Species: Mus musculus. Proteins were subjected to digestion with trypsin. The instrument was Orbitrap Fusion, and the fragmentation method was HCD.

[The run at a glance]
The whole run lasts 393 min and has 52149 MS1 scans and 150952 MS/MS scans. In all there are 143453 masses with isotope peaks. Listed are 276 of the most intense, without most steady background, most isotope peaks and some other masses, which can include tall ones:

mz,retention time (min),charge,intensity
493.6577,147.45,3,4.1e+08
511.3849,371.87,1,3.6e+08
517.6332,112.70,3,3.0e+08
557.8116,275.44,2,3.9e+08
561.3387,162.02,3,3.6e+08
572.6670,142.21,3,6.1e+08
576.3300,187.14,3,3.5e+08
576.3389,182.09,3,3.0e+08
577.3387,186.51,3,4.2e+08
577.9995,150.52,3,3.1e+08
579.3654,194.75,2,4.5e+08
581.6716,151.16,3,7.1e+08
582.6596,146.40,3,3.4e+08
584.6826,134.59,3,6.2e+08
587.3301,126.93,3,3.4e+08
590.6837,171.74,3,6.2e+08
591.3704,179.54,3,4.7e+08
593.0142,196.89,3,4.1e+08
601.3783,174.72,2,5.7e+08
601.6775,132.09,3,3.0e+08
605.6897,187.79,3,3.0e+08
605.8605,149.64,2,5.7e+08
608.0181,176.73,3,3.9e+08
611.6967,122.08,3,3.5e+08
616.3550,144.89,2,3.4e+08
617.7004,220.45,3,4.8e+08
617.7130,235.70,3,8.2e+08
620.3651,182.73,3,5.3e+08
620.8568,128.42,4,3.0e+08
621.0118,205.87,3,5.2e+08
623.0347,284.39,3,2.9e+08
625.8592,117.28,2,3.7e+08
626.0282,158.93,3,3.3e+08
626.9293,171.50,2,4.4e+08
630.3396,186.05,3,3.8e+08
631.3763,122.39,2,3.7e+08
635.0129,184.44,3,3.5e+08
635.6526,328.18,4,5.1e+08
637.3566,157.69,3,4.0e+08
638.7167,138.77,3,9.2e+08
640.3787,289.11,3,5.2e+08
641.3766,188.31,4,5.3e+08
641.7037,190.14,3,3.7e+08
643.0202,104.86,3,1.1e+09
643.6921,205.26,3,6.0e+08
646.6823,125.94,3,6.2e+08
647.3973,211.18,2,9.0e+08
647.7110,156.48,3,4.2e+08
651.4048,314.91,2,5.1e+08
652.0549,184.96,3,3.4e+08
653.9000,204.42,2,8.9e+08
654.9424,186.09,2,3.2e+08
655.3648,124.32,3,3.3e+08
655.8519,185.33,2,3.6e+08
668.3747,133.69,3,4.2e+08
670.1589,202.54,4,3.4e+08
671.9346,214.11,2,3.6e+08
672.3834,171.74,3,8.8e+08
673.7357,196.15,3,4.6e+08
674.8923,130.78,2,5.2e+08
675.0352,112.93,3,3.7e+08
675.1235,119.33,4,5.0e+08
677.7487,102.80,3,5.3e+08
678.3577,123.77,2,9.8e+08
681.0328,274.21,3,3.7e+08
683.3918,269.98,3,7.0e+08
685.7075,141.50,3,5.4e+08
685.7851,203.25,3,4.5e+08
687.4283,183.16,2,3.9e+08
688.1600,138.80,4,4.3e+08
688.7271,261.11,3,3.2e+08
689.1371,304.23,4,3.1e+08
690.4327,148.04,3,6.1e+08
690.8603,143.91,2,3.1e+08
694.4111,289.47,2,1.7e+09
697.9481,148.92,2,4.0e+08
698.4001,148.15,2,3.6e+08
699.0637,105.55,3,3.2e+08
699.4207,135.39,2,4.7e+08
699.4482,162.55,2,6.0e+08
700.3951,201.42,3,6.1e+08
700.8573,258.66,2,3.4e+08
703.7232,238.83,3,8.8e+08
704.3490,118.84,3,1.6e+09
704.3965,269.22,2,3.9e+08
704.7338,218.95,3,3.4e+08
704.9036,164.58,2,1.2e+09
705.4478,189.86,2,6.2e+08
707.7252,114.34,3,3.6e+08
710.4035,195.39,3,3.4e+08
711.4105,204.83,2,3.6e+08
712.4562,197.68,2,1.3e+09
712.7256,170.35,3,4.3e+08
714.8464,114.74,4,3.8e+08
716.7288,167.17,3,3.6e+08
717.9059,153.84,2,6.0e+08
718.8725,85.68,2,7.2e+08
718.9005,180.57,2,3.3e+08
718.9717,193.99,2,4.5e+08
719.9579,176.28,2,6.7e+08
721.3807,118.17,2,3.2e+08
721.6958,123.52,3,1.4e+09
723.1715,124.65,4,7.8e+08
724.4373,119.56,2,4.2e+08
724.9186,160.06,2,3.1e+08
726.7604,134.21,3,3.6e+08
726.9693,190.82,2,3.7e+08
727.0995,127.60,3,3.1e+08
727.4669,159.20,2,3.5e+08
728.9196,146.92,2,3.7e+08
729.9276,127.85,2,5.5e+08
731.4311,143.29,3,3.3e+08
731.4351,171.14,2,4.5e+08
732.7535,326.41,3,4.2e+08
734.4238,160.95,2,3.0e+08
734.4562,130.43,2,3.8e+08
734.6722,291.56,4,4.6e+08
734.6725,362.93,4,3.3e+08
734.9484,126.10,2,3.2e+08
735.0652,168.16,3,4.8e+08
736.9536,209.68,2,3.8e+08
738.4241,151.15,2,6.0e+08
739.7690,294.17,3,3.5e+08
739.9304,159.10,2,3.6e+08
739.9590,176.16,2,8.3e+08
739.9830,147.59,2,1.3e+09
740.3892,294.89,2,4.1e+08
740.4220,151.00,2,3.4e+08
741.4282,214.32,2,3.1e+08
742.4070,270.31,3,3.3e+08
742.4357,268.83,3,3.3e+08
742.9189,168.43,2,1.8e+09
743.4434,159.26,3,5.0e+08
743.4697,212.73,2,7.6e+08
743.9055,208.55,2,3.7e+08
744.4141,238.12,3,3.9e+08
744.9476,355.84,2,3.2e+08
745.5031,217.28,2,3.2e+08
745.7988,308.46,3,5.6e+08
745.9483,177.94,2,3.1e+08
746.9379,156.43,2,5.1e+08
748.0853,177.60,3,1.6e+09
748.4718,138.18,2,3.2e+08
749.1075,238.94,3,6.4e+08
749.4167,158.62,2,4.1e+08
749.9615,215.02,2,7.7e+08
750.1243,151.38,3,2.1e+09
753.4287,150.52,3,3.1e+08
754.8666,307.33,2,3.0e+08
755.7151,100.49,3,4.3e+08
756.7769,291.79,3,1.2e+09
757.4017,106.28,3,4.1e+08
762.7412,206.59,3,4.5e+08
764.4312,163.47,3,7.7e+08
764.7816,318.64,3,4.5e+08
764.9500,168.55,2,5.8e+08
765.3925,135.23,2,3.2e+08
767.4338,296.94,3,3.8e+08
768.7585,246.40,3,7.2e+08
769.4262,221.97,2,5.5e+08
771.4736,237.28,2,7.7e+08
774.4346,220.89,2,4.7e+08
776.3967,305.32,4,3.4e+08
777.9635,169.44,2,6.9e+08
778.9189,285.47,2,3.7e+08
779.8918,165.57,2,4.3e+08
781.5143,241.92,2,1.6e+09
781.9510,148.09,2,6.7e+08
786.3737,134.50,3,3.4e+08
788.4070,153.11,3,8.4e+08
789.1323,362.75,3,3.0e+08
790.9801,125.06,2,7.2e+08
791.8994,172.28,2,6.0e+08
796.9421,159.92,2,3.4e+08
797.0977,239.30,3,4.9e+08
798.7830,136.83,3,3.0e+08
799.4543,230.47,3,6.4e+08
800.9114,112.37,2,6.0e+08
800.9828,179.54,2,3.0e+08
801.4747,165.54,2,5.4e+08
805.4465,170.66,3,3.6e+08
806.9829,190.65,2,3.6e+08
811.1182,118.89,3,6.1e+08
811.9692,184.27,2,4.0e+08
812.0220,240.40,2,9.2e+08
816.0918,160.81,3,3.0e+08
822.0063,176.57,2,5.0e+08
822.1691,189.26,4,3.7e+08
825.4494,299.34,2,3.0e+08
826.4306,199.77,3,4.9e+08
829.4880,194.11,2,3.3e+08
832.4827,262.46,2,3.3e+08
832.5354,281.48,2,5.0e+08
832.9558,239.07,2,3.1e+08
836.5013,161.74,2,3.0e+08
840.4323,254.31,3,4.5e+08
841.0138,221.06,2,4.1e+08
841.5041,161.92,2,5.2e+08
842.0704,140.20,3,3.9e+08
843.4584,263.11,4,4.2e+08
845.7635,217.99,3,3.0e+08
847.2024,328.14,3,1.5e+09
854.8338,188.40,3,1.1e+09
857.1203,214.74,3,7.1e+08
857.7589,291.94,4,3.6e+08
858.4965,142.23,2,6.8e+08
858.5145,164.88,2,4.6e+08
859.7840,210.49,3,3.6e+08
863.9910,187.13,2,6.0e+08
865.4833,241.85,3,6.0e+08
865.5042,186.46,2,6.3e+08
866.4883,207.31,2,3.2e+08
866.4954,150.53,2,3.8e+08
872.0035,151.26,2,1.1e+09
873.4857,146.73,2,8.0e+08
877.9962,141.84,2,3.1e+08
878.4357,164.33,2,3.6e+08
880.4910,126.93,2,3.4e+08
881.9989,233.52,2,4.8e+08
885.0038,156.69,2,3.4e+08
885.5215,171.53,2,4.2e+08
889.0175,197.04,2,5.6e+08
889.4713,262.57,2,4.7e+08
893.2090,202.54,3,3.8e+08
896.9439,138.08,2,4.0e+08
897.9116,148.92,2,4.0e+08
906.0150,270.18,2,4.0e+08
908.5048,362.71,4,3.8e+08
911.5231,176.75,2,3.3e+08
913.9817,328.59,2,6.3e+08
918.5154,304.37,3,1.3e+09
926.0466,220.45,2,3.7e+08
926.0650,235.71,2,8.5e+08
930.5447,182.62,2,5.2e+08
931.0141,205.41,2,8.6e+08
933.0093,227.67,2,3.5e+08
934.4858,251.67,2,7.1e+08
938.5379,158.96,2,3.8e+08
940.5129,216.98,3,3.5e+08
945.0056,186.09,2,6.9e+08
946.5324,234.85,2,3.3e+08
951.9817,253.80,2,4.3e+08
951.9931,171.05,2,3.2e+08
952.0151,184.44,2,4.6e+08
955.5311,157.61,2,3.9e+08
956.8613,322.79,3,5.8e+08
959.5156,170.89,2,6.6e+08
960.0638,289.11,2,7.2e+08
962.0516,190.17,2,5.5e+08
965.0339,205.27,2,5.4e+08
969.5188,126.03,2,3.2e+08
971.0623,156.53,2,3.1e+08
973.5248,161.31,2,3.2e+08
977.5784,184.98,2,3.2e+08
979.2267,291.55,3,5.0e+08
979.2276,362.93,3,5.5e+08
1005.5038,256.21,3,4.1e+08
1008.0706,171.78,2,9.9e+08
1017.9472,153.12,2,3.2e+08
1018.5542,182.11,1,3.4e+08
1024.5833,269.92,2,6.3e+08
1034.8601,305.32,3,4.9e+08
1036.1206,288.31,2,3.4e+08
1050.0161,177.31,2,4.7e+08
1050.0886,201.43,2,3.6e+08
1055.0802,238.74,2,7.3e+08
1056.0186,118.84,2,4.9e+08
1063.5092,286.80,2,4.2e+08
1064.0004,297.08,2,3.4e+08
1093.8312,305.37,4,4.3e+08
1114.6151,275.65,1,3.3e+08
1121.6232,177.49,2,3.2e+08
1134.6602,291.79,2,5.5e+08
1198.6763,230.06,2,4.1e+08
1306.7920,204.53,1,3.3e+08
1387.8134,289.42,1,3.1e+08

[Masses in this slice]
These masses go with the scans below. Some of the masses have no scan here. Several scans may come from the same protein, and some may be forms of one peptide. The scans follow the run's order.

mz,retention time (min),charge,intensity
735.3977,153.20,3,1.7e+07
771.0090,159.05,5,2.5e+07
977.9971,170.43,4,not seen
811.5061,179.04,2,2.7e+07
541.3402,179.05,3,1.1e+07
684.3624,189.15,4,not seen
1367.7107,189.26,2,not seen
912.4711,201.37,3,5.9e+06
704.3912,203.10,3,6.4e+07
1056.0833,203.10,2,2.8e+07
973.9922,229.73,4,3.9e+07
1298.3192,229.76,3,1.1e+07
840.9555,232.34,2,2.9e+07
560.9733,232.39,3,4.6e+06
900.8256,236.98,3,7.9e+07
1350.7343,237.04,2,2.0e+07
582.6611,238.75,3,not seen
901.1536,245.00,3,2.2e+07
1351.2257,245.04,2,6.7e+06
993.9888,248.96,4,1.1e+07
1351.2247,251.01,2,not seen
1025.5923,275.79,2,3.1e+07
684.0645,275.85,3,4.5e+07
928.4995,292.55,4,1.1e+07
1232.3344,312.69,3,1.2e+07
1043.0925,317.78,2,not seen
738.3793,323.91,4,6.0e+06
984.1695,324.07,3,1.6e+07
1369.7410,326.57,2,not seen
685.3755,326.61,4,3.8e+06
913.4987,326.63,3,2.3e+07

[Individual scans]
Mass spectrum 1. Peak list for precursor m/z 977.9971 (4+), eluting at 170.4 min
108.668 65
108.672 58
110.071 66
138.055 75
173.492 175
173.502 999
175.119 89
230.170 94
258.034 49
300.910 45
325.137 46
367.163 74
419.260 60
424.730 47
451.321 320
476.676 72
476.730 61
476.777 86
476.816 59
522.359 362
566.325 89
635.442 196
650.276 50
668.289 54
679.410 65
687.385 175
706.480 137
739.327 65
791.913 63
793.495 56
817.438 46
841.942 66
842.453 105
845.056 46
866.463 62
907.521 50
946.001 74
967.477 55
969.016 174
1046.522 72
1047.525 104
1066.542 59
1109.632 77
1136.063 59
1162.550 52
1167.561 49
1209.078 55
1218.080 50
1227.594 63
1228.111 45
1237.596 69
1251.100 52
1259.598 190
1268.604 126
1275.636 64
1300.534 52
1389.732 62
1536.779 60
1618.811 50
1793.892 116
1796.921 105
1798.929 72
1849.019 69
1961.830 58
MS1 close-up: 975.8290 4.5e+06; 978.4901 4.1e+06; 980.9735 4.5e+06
Call: (+304.21)-ALETM(+15.99)AEQTTDVVHSPSTDTTPGPDTEAALAK(+304.21)
Reliability: fairly confident
Lower-ranked matches: -
Source protein: Microtubule-associated protein 4 (Map4, P27546)
Peak identities: Imm-H = 110.07, internal-PGPD = 367.16, y1+ = 451.32, y2+ = 522.36, y3+ = 635.44, y11++ = 687.39, y4+ = 706.48, b5+ = 866.46, b15++ = 967.48, b7+ = 1066.54, b19++ = 1167.56, b20-H2O++ = 1209.08, b20++ = 1218.08, b21-H2O++ = 1259.60, b21++ = 1268.60

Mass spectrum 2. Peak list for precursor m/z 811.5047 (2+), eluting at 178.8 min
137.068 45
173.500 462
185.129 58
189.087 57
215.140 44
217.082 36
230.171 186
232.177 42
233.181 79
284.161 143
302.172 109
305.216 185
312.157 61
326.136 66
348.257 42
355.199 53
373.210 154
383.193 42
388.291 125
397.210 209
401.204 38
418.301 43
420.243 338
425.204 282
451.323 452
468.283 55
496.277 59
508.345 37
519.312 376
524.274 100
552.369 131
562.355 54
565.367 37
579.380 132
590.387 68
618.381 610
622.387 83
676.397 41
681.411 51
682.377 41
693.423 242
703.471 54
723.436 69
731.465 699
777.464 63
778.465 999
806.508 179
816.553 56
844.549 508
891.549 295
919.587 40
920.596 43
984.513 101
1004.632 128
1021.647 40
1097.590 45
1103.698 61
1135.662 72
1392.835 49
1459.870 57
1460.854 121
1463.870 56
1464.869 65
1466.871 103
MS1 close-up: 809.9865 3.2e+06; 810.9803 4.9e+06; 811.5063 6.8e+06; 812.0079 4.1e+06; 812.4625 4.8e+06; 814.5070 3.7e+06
Call: (+304.21)-DVVILPETK(+304.21)
Reliability: confident
Lower-ranked matches: -
Source protein: Microtubule-associated protein 4 (Map4, P27546)
Peak identities: cleaved tag = 305.22, b1+ = 420.24, y1+ = 451.32, b2+ = 519.31, y2+ = 552.37, a3+ = 590.39, b3+ = 618.38, y3+ = 681.41, a4+ = 703.47, b4+ = 731.47, y4+ = 778.47, a5+ = 816.55, b5+ = 844.55, y5+ = 891.55, y6+ = 1004.63, y7+ = 1103.70

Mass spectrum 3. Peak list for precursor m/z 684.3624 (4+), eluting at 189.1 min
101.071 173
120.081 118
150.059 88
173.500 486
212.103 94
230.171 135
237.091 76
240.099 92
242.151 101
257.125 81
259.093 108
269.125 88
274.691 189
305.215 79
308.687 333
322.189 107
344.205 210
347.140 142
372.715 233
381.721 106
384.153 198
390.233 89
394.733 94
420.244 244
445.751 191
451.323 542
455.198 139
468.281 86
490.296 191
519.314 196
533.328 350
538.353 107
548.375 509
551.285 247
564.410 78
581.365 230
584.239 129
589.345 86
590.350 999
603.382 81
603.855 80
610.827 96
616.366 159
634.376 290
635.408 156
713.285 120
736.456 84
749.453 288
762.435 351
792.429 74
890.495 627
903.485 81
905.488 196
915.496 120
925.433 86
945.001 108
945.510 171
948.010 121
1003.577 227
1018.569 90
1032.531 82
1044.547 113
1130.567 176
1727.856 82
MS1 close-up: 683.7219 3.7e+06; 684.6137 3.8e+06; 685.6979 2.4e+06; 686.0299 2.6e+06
Call: (+304.21)-DVAPPMEEEIVPGNDTTSPK(+304.21)
Reliability: fairly confident
Lower-ranked matches: -
Source protein: Microtubule-associated protein 4 (Map4, P27546)
Peak identities: internal-PGN = 269.13, y2++ = 274.69, cleaved tag = 305.22, internal-PGND = 384.15, b1+ = 420.24, y1+ = 451.32, internal-PPME = 455.20, b2+ = 519.31, y2+ = 548.38, internal-PPMEE = 584.24, b3+ = 590.35, y9++ = 610.83, y3+ = 635.41, internal-PPMEEE = 713.29, y4+ = 736.46, b6+ = 915.50, b7+ = 1044.55

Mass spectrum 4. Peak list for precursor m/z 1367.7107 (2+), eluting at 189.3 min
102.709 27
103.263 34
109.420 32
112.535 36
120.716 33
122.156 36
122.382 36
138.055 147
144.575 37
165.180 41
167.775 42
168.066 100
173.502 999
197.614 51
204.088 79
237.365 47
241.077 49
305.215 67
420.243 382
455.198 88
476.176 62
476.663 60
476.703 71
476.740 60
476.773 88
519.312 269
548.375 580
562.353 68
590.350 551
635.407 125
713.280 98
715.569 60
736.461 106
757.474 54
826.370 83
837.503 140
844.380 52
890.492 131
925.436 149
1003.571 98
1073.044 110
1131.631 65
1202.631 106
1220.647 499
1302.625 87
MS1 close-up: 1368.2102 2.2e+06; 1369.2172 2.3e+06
Same neutral mass as scan 3, at another charge and at about the same time. Recurring here: that scan's b1+, b2+, b3+, y2+, y3+ and y4+.
Call: (+304.21)-DVAPPMEEEIVPGNDTTSPK(+304.21)
Reliability: fairly confident
Lower-ranked matches: -
Source protein: Microtubule-associated protein 4 (Map4, P27546)
Peak identities: cleaved tag = 305.22, b1+ = 420.24, internal-PPME = 455.20, b2+ = 519.31, y2+ = 548.38, a3+ = 562.35, b3+ = 590.35, y3+ = 635.41, internal-PPMEEE = 713.28, y4+ = 736.46, y5+ = 837.50, y17++ = 1073.04, y9-H2O+ = 1202.63, y9+ = 1220.65, b9+ = 1302.63

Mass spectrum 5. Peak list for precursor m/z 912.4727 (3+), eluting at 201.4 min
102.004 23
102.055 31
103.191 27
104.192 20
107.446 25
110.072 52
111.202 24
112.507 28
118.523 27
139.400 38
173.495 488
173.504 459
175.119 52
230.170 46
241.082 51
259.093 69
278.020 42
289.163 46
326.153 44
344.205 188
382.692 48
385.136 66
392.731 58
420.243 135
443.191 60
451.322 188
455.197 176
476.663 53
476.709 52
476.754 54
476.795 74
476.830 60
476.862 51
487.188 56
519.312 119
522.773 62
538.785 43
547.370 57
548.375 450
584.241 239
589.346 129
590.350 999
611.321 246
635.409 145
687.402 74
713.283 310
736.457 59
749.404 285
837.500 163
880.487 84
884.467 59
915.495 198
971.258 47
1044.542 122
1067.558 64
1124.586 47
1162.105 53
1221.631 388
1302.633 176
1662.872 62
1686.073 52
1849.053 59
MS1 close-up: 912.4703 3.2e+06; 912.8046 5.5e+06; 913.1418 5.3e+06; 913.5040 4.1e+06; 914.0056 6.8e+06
Compared with scan 3, this peptide measures about 0.98 Da heavier. The peaks in common include scan 3's b2+, b3+, b6+, b7+, y1+, y2+, y3+ and y4+. Moved by the same mass, divided by the ion's charge: that scan's y9++ to 611.32.
Call: (+304.21)-DVAPPMEEEIVPGN(+0.98)DTTSPK(+304.21)
Reliability: fairly confident
Lower-ranked matches: -
Source protein: Microtubule-associated protein 4 (Map4, P27546)
Peak identities: Imm-E = 102.06, internal-EE-H2O = 241.08, internal-EE = 259.09, internal-PPM = 326.15, internal-PGN(+0.98)D = 385.14, b1+ = 420.24, y1+ = 451.32, internal-PPME = 455.20, internal-PMEE = 487.19, b2+ = 519.31, y2+ = 548.38, internal-PPMEE = 584.24, b3+ = 590.35, y9++ = 611.32, y3+ = 635.41, b4+ = 687.40, internal-PPMEEE = 713.28, y4+ = 736.46, y5+ = 837.50, b6+ = 915.50, b7+ = 1044.54, y7+ = 1067.56, y8+ = 1124.59, y9+ = 1221.63, b9+ = 1302.63

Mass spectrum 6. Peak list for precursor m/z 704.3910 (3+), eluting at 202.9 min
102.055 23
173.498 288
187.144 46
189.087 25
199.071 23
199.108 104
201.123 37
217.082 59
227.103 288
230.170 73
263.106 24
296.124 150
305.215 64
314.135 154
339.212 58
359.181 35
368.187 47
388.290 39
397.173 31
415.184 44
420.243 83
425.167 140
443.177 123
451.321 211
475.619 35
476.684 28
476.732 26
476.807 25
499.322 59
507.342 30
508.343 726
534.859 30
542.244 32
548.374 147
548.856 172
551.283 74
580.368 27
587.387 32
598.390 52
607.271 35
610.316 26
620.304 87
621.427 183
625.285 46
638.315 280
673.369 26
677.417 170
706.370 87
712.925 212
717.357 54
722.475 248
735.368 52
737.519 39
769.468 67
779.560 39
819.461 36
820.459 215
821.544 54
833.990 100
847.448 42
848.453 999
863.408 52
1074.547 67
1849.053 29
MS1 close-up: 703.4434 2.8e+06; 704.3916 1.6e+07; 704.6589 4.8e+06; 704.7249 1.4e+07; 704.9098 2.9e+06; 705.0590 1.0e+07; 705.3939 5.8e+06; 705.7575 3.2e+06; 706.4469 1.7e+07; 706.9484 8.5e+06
Call: (+304.21)-DMSPLPESEVTLGK(+304.21)
Reliability: confident
Lower-ranked matches: -
Source protein: Microtubule-associated protein 4 (Map4, P27546)
Peak identities: Imm-E = 102.06, internal-ES-CO = 189.09, internal-ES-H2O = 199.07, internal-PE-CO = 199.11, internal-VT = 201.12, internal-ES = 217.08, internal-PE = 227.10, internal-PES-H2O = 296.12, cleaved tag = 305.22, internal-PES = 314.14, b1+ = 420.24, internal-PESE = 443.18, y1+ = 451.32, y2+ = 508.34, internal-PESEV = 542.24, b2+ = 551.28, a3+ = 610.32, b3-H2O+ = 620.30, y3+ = 621.43, b3+ = 638.32, b4-H2O+ = 717.36, y4+ = 722.48, b4+ = 735.37, a5+ = 820.46, y5+ = 821.54, b5+ = 848.45, b7+ = 1074.55

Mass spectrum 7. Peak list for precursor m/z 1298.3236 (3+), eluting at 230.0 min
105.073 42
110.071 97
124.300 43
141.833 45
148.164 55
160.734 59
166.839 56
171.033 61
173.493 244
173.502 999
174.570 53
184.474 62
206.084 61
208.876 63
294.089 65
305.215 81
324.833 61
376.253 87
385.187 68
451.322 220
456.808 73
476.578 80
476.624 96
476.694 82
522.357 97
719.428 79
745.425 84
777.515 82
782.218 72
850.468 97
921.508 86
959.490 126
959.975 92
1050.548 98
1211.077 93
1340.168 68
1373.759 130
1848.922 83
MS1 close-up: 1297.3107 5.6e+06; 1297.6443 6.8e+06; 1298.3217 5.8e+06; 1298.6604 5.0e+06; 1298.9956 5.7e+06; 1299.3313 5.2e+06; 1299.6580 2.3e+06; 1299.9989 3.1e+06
Compared with scan 1, the neutral mass is about 16.01 Da lighter. The peaks in common include scan 1's y1+ and y2+. Shifted by that mass, divided by the ion's charge: scan 1's b5+ to 850.47, b7+ to 1050.55, b15++ to 959.49.
Call: (+304.21)-ALETMAEQTTDVVHSPSTDTTPGPDTEAALAK(+304.21)
Reliability: fairly confident
Lower-ranked matches: -
Source protein: Microtubule-associated protein 4 (Map4, P27546)
Peak identities: Imm-H = 110.07, cleaved tag = 305.22, b1+ = 376.25, y1+ = 451.32, y2+ = 522.36, b4+ = 719.43, y5+ = 777.52, b5+ = 850.47, b6+ = 921.51, b15++ = 959.49, b7+ = 1050.55, y11+ = 1373.76

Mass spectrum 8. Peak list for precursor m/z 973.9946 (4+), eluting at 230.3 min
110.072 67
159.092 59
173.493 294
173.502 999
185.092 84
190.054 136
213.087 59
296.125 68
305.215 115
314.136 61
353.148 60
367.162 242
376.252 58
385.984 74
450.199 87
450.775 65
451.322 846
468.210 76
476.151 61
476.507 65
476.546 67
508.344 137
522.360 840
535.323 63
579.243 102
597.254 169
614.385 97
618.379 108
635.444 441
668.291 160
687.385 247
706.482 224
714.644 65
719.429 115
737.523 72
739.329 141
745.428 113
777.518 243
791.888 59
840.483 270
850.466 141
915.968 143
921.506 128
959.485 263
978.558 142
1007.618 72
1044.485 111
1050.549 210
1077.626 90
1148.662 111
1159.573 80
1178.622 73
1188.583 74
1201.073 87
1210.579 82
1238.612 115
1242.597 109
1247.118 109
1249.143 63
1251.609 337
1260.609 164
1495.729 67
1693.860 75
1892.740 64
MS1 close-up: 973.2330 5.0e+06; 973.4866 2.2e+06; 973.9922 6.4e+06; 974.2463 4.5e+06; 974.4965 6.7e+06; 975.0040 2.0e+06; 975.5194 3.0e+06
The same neutral mass as scan 7, in a different charge state and at about the same time. The peaks in common include scan 7's b4+, b5+, b6+, b7+, b15++, y1+, y2+ and y5+.
Call: (+304.21)-ALETMAEQTTDVVHSPSTDTTPGPDTEAALAK(+304.21)
Reliability: confident
Lower-ranked matches: -
Source protein: Microtubule-associated protein 4 (Map4, P27546)
Peak identities: Imm-H = 110.07, internal-SP = 185.09, internal-PD = 213.09, internal-PDT-H2O = 296.13, cleaved tag = 305.22, internal-PDT = 314.14, internal-PGPD = 367.16, b1+ = 376.25, y1+ = 451.32, internal-PGPDT = 468.21, y2+ = 522.36, internal-PGPDTE = 597.25, b3+ = 618.38, y3+ = 635.44, y11++ = 687.39, y4+ = 706.48, b4+ = 719.43, y5+ = 777.52, b5+ = 850.47, b14++ = 915.97, b6+ = 921.51, b15++ = 959.49, y7+ = 1007.62, b7+ = 1050.55, b19++ = 1159.57, b20-H2O++ = 1201.07, b21-H2O++ = 1251.61, b21++ = 1260.61, b11+ = 1495.73, b13+ = 1693.86

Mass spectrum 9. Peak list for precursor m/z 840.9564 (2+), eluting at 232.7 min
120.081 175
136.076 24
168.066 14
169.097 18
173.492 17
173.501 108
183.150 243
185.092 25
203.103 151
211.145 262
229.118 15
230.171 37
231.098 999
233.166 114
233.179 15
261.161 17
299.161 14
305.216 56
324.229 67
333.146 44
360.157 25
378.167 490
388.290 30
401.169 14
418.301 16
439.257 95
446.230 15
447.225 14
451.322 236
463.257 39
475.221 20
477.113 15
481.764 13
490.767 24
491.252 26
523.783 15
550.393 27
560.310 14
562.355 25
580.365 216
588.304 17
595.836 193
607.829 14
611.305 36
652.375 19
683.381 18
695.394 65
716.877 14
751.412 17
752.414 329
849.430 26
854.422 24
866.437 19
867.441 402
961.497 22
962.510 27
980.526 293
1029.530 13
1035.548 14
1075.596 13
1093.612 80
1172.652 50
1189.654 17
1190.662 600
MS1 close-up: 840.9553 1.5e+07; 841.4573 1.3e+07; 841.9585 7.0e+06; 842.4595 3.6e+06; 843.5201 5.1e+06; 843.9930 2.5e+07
Call: TEFIPLLDGDEK(+304.21)
Reliability: confident
Lower-ranked matches: -
Source protein: Microtubule-associated protein 4 (Map4, P27546)
Peak identities: Imm-F = 120.08, internal-IP-CO = 183.15, a2+ = 203.10, internal-IP = 211.15, internal-LD = 229.12, b2+ = 231.10, internal-FI-CO = 233.17, internal-FI = 261.16, cleaved tag = 305.22, internal-IPL = 324.23, b3-H2O+ = 360.16, b3+ = 378.17, internal-LDGD = 401.17, internal-PLLD = 439.26, y1+ = 451.32, a4+ = 463.26, y6-H2O++ = 481.76, y6++ = 490.77, b4+ = 491.25, a5+ = 560.31, y2-H2O+ = 562.36, y2+ = 580.37, b5+ = 588.30, y8++ = 595.84, internal-PLLDGD = 611.31, y9++ = 652.38, b6-H2O+ = 683.38, y3+ = 695.39, y4+ = 752.41, y5-H2O+ = 849.43, y5+ = 867.44, y6-H2O+ = 962.51, y6+ = 980.53, y7-H2O+ = 1075.60, y7+ = 1093.61, y8-H2O+ = 1172.65, y8+ = 1190.66

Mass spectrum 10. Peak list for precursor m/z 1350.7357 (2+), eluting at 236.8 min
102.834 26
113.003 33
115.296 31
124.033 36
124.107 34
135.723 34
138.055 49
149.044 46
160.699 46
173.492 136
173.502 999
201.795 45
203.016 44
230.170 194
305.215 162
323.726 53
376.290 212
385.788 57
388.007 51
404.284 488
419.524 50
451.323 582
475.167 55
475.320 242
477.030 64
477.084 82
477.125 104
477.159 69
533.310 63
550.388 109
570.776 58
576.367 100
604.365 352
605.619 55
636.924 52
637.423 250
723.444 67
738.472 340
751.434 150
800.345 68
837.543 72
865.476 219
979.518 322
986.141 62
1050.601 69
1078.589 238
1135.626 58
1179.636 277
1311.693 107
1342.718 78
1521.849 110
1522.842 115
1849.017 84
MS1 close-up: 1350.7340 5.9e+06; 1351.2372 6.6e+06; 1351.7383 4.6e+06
Call: (+304.21)-VAEFNNVTPLSEEEVTSVK(+304.21)
Reliability: confident
Lower-ranked matches: -
Source protein: Microtubule-associated protein 4 (Map4, P27546)
Peak identities: cleaved tag = 305.22, a1+ = 376.29, b1+ = 404.28, y1+ = 451.32, internal-SEEE = 475.17, b2+ = 475.32, y2+ = 550.39, a3+ = 576.37, b3+ = 604.37, y3+ = 637.42, a4+ = 723.44, y4+ = 738.47, b4+ = 751.43, y5+ = 837.54, b5+ = 865.48, b6+ = 979.52, a7+ = 1050.60, b7+ = 1078.59, b8+ = 1179.64, y9+ = 1311.69, y11+ = 1521.85, y11+ isotope = 1522.84

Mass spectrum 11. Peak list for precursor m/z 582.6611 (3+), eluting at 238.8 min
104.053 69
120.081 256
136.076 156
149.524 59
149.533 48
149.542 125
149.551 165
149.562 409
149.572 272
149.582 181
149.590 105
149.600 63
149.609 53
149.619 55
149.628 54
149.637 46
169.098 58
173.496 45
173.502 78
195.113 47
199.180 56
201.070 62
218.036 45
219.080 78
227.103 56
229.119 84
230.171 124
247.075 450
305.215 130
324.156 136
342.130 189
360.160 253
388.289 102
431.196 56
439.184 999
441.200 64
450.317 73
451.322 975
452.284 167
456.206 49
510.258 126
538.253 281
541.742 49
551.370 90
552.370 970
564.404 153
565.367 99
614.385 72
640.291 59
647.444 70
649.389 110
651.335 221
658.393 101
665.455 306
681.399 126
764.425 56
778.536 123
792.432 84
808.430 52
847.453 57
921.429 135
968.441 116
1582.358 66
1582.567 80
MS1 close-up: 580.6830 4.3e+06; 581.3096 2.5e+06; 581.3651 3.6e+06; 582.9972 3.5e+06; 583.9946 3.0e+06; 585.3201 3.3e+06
Call: MDLAPPEDVLLTK(+304.21)
Reliability: confident
Lower-ranked matches: -
Source protein: Microtubule-associated protein 4 (Map4, P27546)
Peak identities: Imm-M = 104.05, a2+ = 219.08, b2+ = 247.08, cleaved tag = 305.22, internal-PPE = 324.16, internal-PED = 342.13, b3+ = 360.16, b4+ = 431.20, internal-PPED = 439.18, internal-PEDV = 441.20, y1+ = 451.32, internal-PPEDV = 538.25, y2+ = 552.37, y3-H2O+ = 647.44, y9-H2O++ = 649.39, internal-PPEDVL = 651.34, y9++ = 658.39, y3+ = 665.46, y4+ = 778.54, b9+ = 968.44

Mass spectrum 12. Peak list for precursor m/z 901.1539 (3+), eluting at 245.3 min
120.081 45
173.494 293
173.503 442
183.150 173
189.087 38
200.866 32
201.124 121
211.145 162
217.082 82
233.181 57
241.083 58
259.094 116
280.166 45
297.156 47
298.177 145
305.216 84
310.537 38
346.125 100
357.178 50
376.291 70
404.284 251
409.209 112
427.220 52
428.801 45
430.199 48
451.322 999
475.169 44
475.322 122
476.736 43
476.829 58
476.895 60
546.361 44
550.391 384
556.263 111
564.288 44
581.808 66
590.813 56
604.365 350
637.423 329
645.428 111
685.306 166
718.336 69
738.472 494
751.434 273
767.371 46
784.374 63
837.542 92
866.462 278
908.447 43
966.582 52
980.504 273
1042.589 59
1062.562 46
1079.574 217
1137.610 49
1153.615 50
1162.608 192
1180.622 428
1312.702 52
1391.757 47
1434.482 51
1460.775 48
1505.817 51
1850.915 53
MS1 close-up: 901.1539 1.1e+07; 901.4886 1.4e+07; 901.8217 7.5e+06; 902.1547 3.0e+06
Relative to scan 10, the neutral mass is about 0.98 Da heavier. The peaks in common include scan 10's b2+, b3+, b4+, y1+, y2+, y3+, y4+ and y5+. Shifted by that mass: that scan's b5+ to 866.46, b6+ to 980.50, b7+ to 1079.57, b8+ to 1180.62.
Call: (+304.21)-VAEFN(+0.98)NVTPLSEEEVTSVK(+304.21)
Reliability: confident
Lower-ranked matches: -
Source protein: Microtubule-associated protein 4 (Map4, P27546)
Peak identities: Imm-F = 120.08, internal-PL-CO = 183.15, internal-TS = 189.09, internal-VT = 201.12, internal-PL = 211.15, internal-SE = 217.08, internal-EE-H2O = 241.08, internal-EE = 259.09, internal-VTP-H2O = 280.17, internal-VTP = 298.18, cleaved tag = 305.22, internal-SEE = 346.13, a1+ = 376.29, b1+ = 404.28, internal-PLSE = 427.22, y1+ = 451.32, internal-SEEE = 475.17, b2+ = 475.32, y2+ = 550.39, internal-PLSEE = 556.26, b3+ = 604.37, y3+ = 637.42, internal-PLSEEE = 685.31, y4+ = 738.47, b4+ = 751.43, y5+ = 837.54, b5+ = 866.46, y6+ = 966.58, b6+ = 980.50, b7+ = 1079.57, b8-H2O+ = 1162.61, b8+ = 1180.62, b11-NH3+ = 1460.78

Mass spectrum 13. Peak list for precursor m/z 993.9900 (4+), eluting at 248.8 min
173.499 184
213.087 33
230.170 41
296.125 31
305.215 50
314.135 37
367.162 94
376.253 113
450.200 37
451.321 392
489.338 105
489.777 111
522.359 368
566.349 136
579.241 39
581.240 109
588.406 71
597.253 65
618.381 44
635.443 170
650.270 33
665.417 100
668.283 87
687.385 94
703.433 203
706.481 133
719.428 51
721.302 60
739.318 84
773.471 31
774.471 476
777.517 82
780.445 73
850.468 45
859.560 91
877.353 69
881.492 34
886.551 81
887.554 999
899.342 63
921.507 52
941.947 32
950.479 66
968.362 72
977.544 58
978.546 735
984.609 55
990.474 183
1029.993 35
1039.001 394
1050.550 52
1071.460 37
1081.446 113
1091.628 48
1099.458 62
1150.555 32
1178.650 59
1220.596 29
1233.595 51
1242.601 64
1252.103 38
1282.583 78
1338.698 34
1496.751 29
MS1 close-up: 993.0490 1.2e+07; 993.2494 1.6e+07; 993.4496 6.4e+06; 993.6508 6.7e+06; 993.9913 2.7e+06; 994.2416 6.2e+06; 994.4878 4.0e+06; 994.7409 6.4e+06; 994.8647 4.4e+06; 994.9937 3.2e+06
Compared with scan 8, this peptide measures about 79.98 Da heavier. The peaks in common include that scan's b6+, b7+, y1+, y2+, y3+, y4+, y5+ and y11++.
Call: (+304.21)-ALETMAEQTTDVVHS(+79.97)PSTDTTPGPDTEAALAK(+304.21)
Reliability: tentative
Lower-ranked matches: (+304.21)-ALETMAEQT(+79.97)TDVVHSPSTDTTPGPDTEAALAK(+304.21), doubtful; (+304.21)-ALETMAEQTT(+79.97)DVVHSPSTDTTPGPDTEAALAK(+304.21), doubtful
Source protein: Microtubule-associated protein 4 (Map4, P27546), if the peptide is right
Peak identities for the first candidate: internal-PDT-H2O = 296.13, cleaved tag = 305.22, internal-PDT = 314.14, internal-PGPD = 367.16, b1+ = 376.25, y1+ = 451.32, b2+ = 489.34, y2+ = 522.36, internal-PGPDTE = 597.25, b3+ = 618.38, y3+ = 635.44, y11++ = 687.39, y4+ = 706.48, b4+ = 719.43, y5+ = 777.52, b5+ = 850.47, b6+ = 921.51, b15-H3PO4++ = 950.48, b7+ = 1050.55, b19-H3PO4++ = 1150.56

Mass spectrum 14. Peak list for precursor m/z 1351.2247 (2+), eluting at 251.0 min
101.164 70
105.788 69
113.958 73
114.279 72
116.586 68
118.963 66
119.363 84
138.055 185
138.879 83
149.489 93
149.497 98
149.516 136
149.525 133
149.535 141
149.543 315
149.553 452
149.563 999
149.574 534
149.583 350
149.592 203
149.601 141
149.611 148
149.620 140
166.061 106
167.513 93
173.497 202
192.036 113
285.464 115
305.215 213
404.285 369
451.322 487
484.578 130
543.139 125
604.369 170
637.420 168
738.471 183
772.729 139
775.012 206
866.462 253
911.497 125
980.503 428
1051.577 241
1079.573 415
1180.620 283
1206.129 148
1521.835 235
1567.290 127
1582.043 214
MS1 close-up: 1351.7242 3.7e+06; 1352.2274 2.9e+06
The same neutral mass as scan 12, at another charge, but 6 min later. Shared peaks include that scan's b3+, b5+, b6+, b7+, b8+, y1+, y3+ and y4+.
Call: (+304.21)-VAEFN(+0.98)NVTPLSEEEVTSVK(+304.21)
Reliability: fairly confident
Lower-ranked matches: -
Source protein: Microtubule-associated protein 4 (Map4, P27546)
Peak identities: cleaved tag = 305.22, b1+ = 404.29, y1+ = 451.32, b3+ = 604.37, y3+ = 637.42, y4+ = 738.47, b5+ = 866.46, b6+ = 980.50, a7+ = 1051.58, b7+ = 1079.57, b8+ = 1180.62, y11+ = 1521.84

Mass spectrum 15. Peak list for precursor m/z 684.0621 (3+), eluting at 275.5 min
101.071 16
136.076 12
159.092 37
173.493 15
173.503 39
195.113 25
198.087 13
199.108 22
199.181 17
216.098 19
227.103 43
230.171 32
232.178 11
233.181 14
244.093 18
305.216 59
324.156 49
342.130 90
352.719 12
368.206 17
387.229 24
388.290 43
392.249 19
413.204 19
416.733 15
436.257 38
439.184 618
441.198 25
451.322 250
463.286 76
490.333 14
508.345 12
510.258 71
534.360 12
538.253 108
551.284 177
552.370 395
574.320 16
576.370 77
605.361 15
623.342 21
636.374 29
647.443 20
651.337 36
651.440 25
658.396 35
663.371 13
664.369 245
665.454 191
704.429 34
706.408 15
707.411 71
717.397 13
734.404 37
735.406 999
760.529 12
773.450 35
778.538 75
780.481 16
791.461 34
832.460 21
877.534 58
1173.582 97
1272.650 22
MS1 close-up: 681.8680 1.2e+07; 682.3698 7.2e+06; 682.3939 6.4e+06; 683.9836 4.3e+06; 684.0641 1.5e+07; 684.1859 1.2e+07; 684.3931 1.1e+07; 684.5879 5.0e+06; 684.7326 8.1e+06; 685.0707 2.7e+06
Against scan 11, the neutral mass is about 304.20 Da heavier. Shared peaks include scan 11's y1+, y2+, y3+, y4+ and y9++. Shifted by that mass: scan 11's b2+ to 551.28, b3+ to 664.37, b4+ to 735.41, b9+ to 1272.65.
Call: (+304.21)-MDLAPPEDVLLTK(+304.21)
Reliability: confident
Lower-ranked matches: -
Source protein: Microtubule-associated protein 4 (Map4, P27546)
Peak identities: internal-PP = 195.11, internal-PE-CO = 199.11, internal-PE = 227.10, cleaved tag = 305.22, internal-PPE = 324.16, internal-PED = 342.13, b1+ = 436.26, internal-PPED = 439.18, internal-PEDV = 441.20, y1+ = 451.32, y2-H2O+ = 534.36, internal-PPEDV = 538.25, b2+ = 551.28, y2+ = 552.37, a3+ = 636.37, y3-H2O+ = 647.44, internal-PPEDVL = 651.34, y9++ = 658.40, b3+ = 664.37, y3+ = 665.45, a4+ = 707.41, b4-H2O+ = 717.40, b4+ = 735.41, y4-H2O+ = 760.53, y4+ = 778.54, b5+ = 832.46, b8+ = 1173.58, b9+ = 1272.65

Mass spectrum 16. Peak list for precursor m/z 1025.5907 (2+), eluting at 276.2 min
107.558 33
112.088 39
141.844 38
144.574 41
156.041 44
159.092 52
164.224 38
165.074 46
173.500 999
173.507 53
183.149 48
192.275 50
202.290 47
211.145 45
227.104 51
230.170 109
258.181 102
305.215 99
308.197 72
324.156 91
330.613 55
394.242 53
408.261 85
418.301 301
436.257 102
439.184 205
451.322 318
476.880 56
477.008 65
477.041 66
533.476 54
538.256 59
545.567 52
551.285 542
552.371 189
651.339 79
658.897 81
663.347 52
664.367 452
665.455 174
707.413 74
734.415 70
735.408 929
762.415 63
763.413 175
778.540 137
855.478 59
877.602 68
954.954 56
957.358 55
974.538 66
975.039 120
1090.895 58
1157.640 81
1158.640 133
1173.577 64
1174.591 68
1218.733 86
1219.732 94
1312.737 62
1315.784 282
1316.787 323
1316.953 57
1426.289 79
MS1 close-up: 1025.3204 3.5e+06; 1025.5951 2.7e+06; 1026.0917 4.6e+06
Same neutral mass as scan 15, at another charge. Shared peaks include scan 15's b2+, b3+, b4+, b8+, y1+, y2+, y3+ and y4+.
Call: (+304.21)-MDLAPPEDVLLTK(+304.21)
Reliability: confident
Lower-ranked matches: -
Source protein: Microtubule-associated protein 4 (Map4, P27546)
Peak identities: internal-PE = 227.10, cleaved tag = 305.22, internal-PPE = 324.16, a1+ = 408.26, b1+ = 436.26, internal-PPED = 439.18, y1+ = 451.32, internal-PPEDV = 538.26, b2+ = 551.29, y2+ = 552.37, internal-PPEDVL = 651.34, b3+ = 664.37, y3+ = 665.46, a4+ = 707.41, b4+ = 735.41, y4+ = 778.54, y5+ = 877.60, b8+ = 1173.58, y8+ = 1218.73, y8+ isotope = 1219.73, y9+ = 1315.78, y9+ isotope = 1316.79

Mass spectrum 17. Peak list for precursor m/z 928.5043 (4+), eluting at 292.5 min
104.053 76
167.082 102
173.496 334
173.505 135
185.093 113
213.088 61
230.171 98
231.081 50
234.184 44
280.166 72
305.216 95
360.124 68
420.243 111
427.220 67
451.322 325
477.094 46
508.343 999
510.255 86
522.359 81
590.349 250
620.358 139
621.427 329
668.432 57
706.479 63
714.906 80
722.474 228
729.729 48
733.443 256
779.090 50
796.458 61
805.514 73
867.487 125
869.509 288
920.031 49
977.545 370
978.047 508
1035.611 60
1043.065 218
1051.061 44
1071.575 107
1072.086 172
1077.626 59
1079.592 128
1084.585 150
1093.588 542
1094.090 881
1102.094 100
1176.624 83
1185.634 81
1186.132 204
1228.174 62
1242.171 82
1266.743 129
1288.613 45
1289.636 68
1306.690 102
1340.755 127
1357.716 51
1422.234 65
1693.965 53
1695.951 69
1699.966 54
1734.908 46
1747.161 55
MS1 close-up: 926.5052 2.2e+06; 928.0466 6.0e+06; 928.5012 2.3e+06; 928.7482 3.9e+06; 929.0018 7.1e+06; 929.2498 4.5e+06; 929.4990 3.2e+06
Call: (+304.21)-DVTLPLEAERPLVTDMTPSLETEM(+15.99)TLGK(+304.21)
Reliability: confident
Lower-ranked matches: -
Source protein: Microtubule-associated protein 4 (Map4, P27546)
Peak identities: Imm-M = 104.05, internal-PS-H2O = 167.08, internal-PS = 185.09, cleaved tag = 305.22, b1+ = 420.24, internal-PSLE = 427.22, y1+ = 451.32, y2+ = 508.34, b3+ = 620.36, y3+ = 621.43, b10++ = 714.91, y4+ = 722.47, b4+ = 733.44, y5-CH4SO+ = 805.51, y5+ = 869.51, b14++ = 920.03, b15++ = 977.55, b15++ isotope = 978.05, b16++ = 1043.07, b17-H2O++ = 1084.59, b17++ = 1093.59, b17++ isotope = 1094.09, b19-H2O++ = 1176.62, b19++ = 1185.63, b19++ isotope = 1186.13, b20++ = 1242.17, b21++ = 1306.69

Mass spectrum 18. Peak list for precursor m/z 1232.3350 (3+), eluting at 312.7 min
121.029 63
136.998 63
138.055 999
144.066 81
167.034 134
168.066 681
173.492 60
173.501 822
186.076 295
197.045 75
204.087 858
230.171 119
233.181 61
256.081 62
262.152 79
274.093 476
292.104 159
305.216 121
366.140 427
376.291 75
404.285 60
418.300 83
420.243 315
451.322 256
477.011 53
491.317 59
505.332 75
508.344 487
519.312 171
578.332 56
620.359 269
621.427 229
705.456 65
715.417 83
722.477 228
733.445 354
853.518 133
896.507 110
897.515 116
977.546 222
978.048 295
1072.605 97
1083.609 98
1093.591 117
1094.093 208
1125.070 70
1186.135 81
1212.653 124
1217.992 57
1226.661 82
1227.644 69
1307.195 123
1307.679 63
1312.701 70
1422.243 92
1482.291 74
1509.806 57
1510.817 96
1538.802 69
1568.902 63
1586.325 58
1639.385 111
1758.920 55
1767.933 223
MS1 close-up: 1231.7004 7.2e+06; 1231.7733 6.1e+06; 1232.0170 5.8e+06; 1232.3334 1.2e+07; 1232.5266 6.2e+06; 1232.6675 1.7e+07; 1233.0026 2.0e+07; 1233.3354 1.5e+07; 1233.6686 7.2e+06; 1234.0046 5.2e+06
Compared with scan 17, the neutral mass is about 16.00 Da lighter. Shared peaks include scan 17's b3+, b4+, b15++, b17++, y1+, y2+, y3+ and y4+. Shifted by that mass: that scan's y5+ to 853.52.
Call: (+304.21)-DVTLPLEAERPLVTDMTPSLETEMTLGK(+304.21)
Reliability: confident
Lower-ranked matches: -
Source protein: Microtubule-associated protein 4 (Map4, P27546)
Peak identities: cleaved tag = 305.22, b1+ = 420.24, y1+ = 451.32, a2+ = 491.32, y2+ = 508.34, b2+ = 519.31, b3+ = 620.36, y3+ = 621.43, y4-NH3+ = 705.46, y4+ = 722.48, b4+ = 733.45, y5+ = 853.52, b15++ = 977.55, b15++ isotope = 978.05, y7+ = 1083.61, b17++ = 1093.59, b17++ isotope = 1094.09, y8+ = 1212.65, p-NH3+++ = 1226.66

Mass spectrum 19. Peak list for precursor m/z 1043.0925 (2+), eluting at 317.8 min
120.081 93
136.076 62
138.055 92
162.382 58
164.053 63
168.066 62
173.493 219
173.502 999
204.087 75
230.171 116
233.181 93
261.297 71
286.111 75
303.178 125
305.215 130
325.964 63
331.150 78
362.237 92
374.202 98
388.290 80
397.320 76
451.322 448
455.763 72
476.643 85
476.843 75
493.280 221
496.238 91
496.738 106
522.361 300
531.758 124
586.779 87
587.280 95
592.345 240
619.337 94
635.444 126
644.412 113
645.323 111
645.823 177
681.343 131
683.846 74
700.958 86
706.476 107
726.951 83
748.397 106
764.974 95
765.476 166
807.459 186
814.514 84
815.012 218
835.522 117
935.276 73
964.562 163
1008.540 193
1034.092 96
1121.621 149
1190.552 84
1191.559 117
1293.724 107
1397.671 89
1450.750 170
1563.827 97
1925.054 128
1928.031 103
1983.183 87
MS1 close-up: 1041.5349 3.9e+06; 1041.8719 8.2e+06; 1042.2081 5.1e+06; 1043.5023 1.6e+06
Call: (+304.21)-GMVSLSEIEEALAK(+304.21)
Reliability: confident
Lower-ranked matches: -
Source protein: Microtubule-associated protein 4 (Map4, P27546)
Peak identities: cleaved tag = 305.22, b1+ = 362.24, y1+ = 451.32, b2+ = 493.28, y2+ = 522.36, b3+ = 592.35, y3+ = 635.44, y4+ = 706.48, y5+ = 835.52, y6+ = 964.56, b7+ = 1008.54, p-H2O++ = 1034.09, b8+ = 1121.62, y9+ = 1293.72, b11+ = 1450.75, b12+ = 1563.83

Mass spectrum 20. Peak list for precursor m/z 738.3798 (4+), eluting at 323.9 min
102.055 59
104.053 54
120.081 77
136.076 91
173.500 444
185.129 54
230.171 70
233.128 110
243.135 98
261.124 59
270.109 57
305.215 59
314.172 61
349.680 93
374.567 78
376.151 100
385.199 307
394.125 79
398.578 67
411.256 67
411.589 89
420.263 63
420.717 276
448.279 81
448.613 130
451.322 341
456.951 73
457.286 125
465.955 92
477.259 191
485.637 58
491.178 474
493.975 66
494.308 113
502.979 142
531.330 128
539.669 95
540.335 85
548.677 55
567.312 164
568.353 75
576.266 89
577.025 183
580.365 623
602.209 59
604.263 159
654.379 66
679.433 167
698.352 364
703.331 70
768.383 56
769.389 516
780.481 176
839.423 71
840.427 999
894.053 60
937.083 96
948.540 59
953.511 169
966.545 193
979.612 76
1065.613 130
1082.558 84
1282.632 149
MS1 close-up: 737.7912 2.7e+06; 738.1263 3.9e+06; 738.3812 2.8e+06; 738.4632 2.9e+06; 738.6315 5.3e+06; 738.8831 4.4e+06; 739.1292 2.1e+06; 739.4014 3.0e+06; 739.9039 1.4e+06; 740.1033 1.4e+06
Call: (+304.21)-DFMAALEAEPYDDIVGETVEK(+304.21)
Reliability: confident
Lower-ranked matches: -
Source protein: Microtubule-associated protein 4 (Map4, P27546)
Peak identities: Imm-E = 102.06, Imm-M = 104.05, Imm-F = 120.08, Imm-Y = 136.08, internal-AL = 185.13, internal-PY-CO = 233.13, internal-LE = 243.14, internal-PY = 261.12, cleaved tag = 305.22, internal-ALE = 314.17, internal-PYD = 376.15, internal-YDD = 394.13, y1+ = 451.32, internal-PYDD = 491.18, b2+ = 567.31, y2+ = 580.37, internal-PYDDI = 604.26, y3+ = 679.43, b3+ = 698.35, internal-PYDDIV = 703.33, b4+ = 769.39, y4+ = 780.48, b5+ = 840.43, y6-H2O+ = 948.54, b6+ = 953.51, y6+ = 966.55, y7+ = 1065.61, b7+ = 1082.56, b9+ = 1282.63

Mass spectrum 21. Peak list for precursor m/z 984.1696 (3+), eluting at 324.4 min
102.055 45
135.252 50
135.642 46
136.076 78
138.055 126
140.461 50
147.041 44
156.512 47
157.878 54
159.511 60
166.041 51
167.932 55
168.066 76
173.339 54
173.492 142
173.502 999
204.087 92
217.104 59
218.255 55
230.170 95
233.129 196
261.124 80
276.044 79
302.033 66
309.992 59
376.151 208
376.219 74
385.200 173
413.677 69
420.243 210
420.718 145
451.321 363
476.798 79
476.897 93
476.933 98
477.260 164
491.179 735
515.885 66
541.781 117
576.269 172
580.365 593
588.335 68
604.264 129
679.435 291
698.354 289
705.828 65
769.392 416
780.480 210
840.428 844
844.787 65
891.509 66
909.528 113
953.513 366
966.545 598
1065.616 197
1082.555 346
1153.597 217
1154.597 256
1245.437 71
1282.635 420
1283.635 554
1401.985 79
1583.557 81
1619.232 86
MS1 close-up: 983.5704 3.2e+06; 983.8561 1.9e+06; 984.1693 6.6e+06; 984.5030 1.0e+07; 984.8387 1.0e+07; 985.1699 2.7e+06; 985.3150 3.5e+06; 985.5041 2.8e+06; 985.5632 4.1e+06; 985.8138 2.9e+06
The same neutral mass as scan 20, at another charge and at about the same time. Shared peaks include that scan's b7+, b9+, y1+, y2+, y3+, y4+, y6+ and y7+.
Call: (+304.21)-DFMAALEAEPYDDIVGETVEK(+304.21)
Reliability: confident
Lower-ranked matches: -
Source protein: Microtubule-associated protein 4 (Map4, P27546)
Peak identities: Imm-E = 102.06, Imm-Y = 136.08, internal-PY-CO = 233.13, internal-PY = 261.12, internal-PYD = 376.15, b1+ = 420.24, y1+ = 451.32, internal-PYDD = 491.18, y2+ = 580.37, internal-PYDDI = 604.26, y3+ = 679.44, b3+ = 698.35, b4+ = 769.39, y4+ = 780.48, b5+ = 840.43, y5-H2O+ = 891.51, y5+ = 909.53, b6+ = 953.51, y6+ = 966.55, y7+ = 1065.62, b7+ = 1082.56, b8+ = 1153.60, b8+ isotope = 1154.60, b9+ = 1282.64, b9+ isotope = 1283.64

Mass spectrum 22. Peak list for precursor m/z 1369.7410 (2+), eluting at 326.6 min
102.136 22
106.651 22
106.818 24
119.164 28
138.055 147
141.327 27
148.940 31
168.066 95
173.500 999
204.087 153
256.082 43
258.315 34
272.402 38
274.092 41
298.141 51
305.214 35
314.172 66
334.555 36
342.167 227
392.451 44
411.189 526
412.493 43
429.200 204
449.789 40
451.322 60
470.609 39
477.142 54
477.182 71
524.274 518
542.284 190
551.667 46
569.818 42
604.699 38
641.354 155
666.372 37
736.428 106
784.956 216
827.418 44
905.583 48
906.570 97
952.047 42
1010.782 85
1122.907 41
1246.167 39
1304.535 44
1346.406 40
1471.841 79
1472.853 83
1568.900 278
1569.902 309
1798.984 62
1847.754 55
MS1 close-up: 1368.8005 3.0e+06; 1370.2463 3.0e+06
Call: (+42.01)-ADLSLVDALTEPPPEIEGEIK(+304.21)R
Reliability: fairly confident
Lower-ranked matches: -
Source protein: Microtubule-associated protein 4 (Map4, P27546)
Peak identities: cleaved tag = 305.21, a3+ = 314.17, b3+ = 342.17, b4-H2O+ = 411.19, b4+ = 429.20, b5-H2O+ = 524.27, b5+ = 542.28, b6+ = 641.35, y11++ = 784.96, b8+ = 827.42, y5+ = 906.57, y10+ = 1471.84, y10+ isotope = 1472.85, y11+ = 1568.90, y11+ isotope = 1569.90, y13+ = 1798.98

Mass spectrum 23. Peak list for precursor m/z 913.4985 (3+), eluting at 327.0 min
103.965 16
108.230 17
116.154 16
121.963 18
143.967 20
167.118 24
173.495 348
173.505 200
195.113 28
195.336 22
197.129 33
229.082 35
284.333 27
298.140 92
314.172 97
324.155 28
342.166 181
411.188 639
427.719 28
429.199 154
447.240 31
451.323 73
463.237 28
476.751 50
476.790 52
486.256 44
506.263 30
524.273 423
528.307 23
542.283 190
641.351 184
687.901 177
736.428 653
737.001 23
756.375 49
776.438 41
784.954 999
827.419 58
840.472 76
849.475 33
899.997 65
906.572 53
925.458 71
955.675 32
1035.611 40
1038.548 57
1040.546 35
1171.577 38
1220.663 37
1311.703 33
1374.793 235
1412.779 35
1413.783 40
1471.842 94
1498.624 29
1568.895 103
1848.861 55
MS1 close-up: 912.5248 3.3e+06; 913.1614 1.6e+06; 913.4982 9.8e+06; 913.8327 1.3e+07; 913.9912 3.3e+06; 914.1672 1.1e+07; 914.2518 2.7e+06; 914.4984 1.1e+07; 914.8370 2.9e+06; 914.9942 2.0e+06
The same neutral mass as scan 22, in a different charge state and at about the same time. Shared peaks include scan 22's b4+, b5+, b6+, b8+, y5+, y10+, y11+ and y11++.
Call: (+42.01)-ADLSLVDALTEPPPEIEGEIK(+304.21)R
Reliability: confident
Lower-ranked matches: -
Source protein: Microtubule-associated protein 4 (Map4, P27546)
Peak identities: internal-PP-CO = 167.12, internal-PP = 195.11, b2+ = 229.08, a3+ = 314.17, b3-H2O+ = 324.16, b3+ = 342.17, b4-H2O+ = 411.19, b4+ = 429.20, b5-H2O+ = 524.27, b5+ = 542.28, b6+ = 641.35, y9++ = 687.90, y10++ = 736.43, b7+ = 756.38, y11-NH3++ = 776.44, y11++ = 784.95, b8+ = 827.42, y12-H2O++ = 840.47, y12++ = 849.48, y13++ = 900.00, y5+ = 906.57, y6+ = 1035.61, y9+ = 1374.79, y10+ = 1471.84, y11+ = 1568.90

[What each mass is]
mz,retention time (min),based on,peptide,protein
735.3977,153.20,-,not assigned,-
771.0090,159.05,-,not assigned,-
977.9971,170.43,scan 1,(+304.21)-ALETM(+15.99)AEQTTDVVHSPSTDTTPGPDTEAALAK(+304.21),Map4
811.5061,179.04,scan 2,(+304.21)-DVVILPETK(+304.21),Map4
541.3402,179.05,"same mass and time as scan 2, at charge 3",(+304.21)-DVVILPETK(+304.21),Map4
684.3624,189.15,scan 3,(+304.21)-DVAPPMEEEIVPGNDTTSPK(+304.21),Map4
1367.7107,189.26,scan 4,(+304.21)-DVAPPMEEEIVPGNDTTSPK(+304.21),Map4
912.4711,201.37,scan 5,(+304.21)-DVAPPMEEEIVPGN(+0.98)DTTSPK(+304.21),Map4
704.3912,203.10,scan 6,(+304.21)-DMSPLPESEVTLGK(+304.21),Map4
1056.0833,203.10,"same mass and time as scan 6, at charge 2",(+304.21)-DMSPLPESEVTLGK(+304.21),Map4
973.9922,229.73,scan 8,(+304.21)-ALETMAEQTTDVVHSPSTDTTPGPDTEAALAK(+304.21),Map4
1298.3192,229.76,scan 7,(+304.21)-ALETMAEQTTDVVHSPSTDTTPGPDTEAALAK(+304.21),Map4
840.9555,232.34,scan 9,TEFIPLLDGDEK(+304.21),Map4
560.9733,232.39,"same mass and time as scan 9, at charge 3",TEFIPLLDGDEK(+304.21),Map4
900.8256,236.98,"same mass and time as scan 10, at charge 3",(+304.21)-VAEFNNVTPLSEEEVTSVK(+304.21),Map4
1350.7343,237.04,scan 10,(+304.21)-VAEFNNVTPLSEEEVTSVK(+304.21),Map4
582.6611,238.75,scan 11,MDLAPPEDVLLTK(+304.21),Map4
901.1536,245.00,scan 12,(+304.21)-VAEFN(+0.98)NVTPLSEEEVTSVK(+304.21),Map4
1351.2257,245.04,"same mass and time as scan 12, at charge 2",(+304.21)-VAEFN(+0.98)NVTPLSEEEVTSVK(+304.21),Map4
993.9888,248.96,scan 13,(+304.21)-ALETMAEQTTDVVHS(+79.97)PSTDTTPGPDTEAALAK(+304.21) (uncertain),"Map4, if the peptide is right"
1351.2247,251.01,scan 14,(+304.21)-VAEFN(+0.98)NVTPLSEEEVTSVK(+304.21),Map4
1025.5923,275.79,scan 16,(+304.21)-MDLAPPEDVLLTK(+304.21),Map4
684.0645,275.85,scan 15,(+304.21)-MDLAPPEDVLLTK(+304.21),Map4
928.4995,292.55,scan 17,(+304.21)-DVTLPLEAERPLVTDMTPSLETEM(+15.99)TLGK(+304.21),Map4
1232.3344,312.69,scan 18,(+304.21)-DVTLPLEAERPLVTDMTPSLETEMTLGK(+304.21),Map4
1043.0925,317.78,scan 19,(+304.21)-GMVSLSEIEEALAK(+304.21),Map4
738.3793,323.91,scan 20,(+304.21)-DFMAALEAEPYDDIVGETVEK(+304.21),Map4
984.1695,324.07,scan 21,(+304.21)-DFMAALEAEPYDDIVGETVEK(+304.21),Map4
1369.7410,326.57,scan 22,(+42.01)-ADLSLVDALTEPPPEIEGEIK(+304.21)R,Map4
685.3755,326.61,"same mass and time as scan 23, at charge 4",(+42.01)-ADLSLVDALTEPPPEIEGEIK(+304.21)R,Map4
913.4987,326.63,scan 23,(+42.01)-ADLSLVDALTEPPPEIEGEIK(+304.21)R,Map4

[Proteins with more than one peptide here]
- Scans 1, 2, 3, 4, 5, 6, 7, 8, 9, 10, 11, 12, 14, 15, 16, 17, 18, 19, 20, 21, 22 and 23: 11 peptides of Microtubule-associated protein 4 (Map4, P27546). These scans cover residues 2-56, 240-271, 328-347, 357-369, 378-391, 431-458 and 473-514 of its 1125 residues. Scan 13 may belong here too.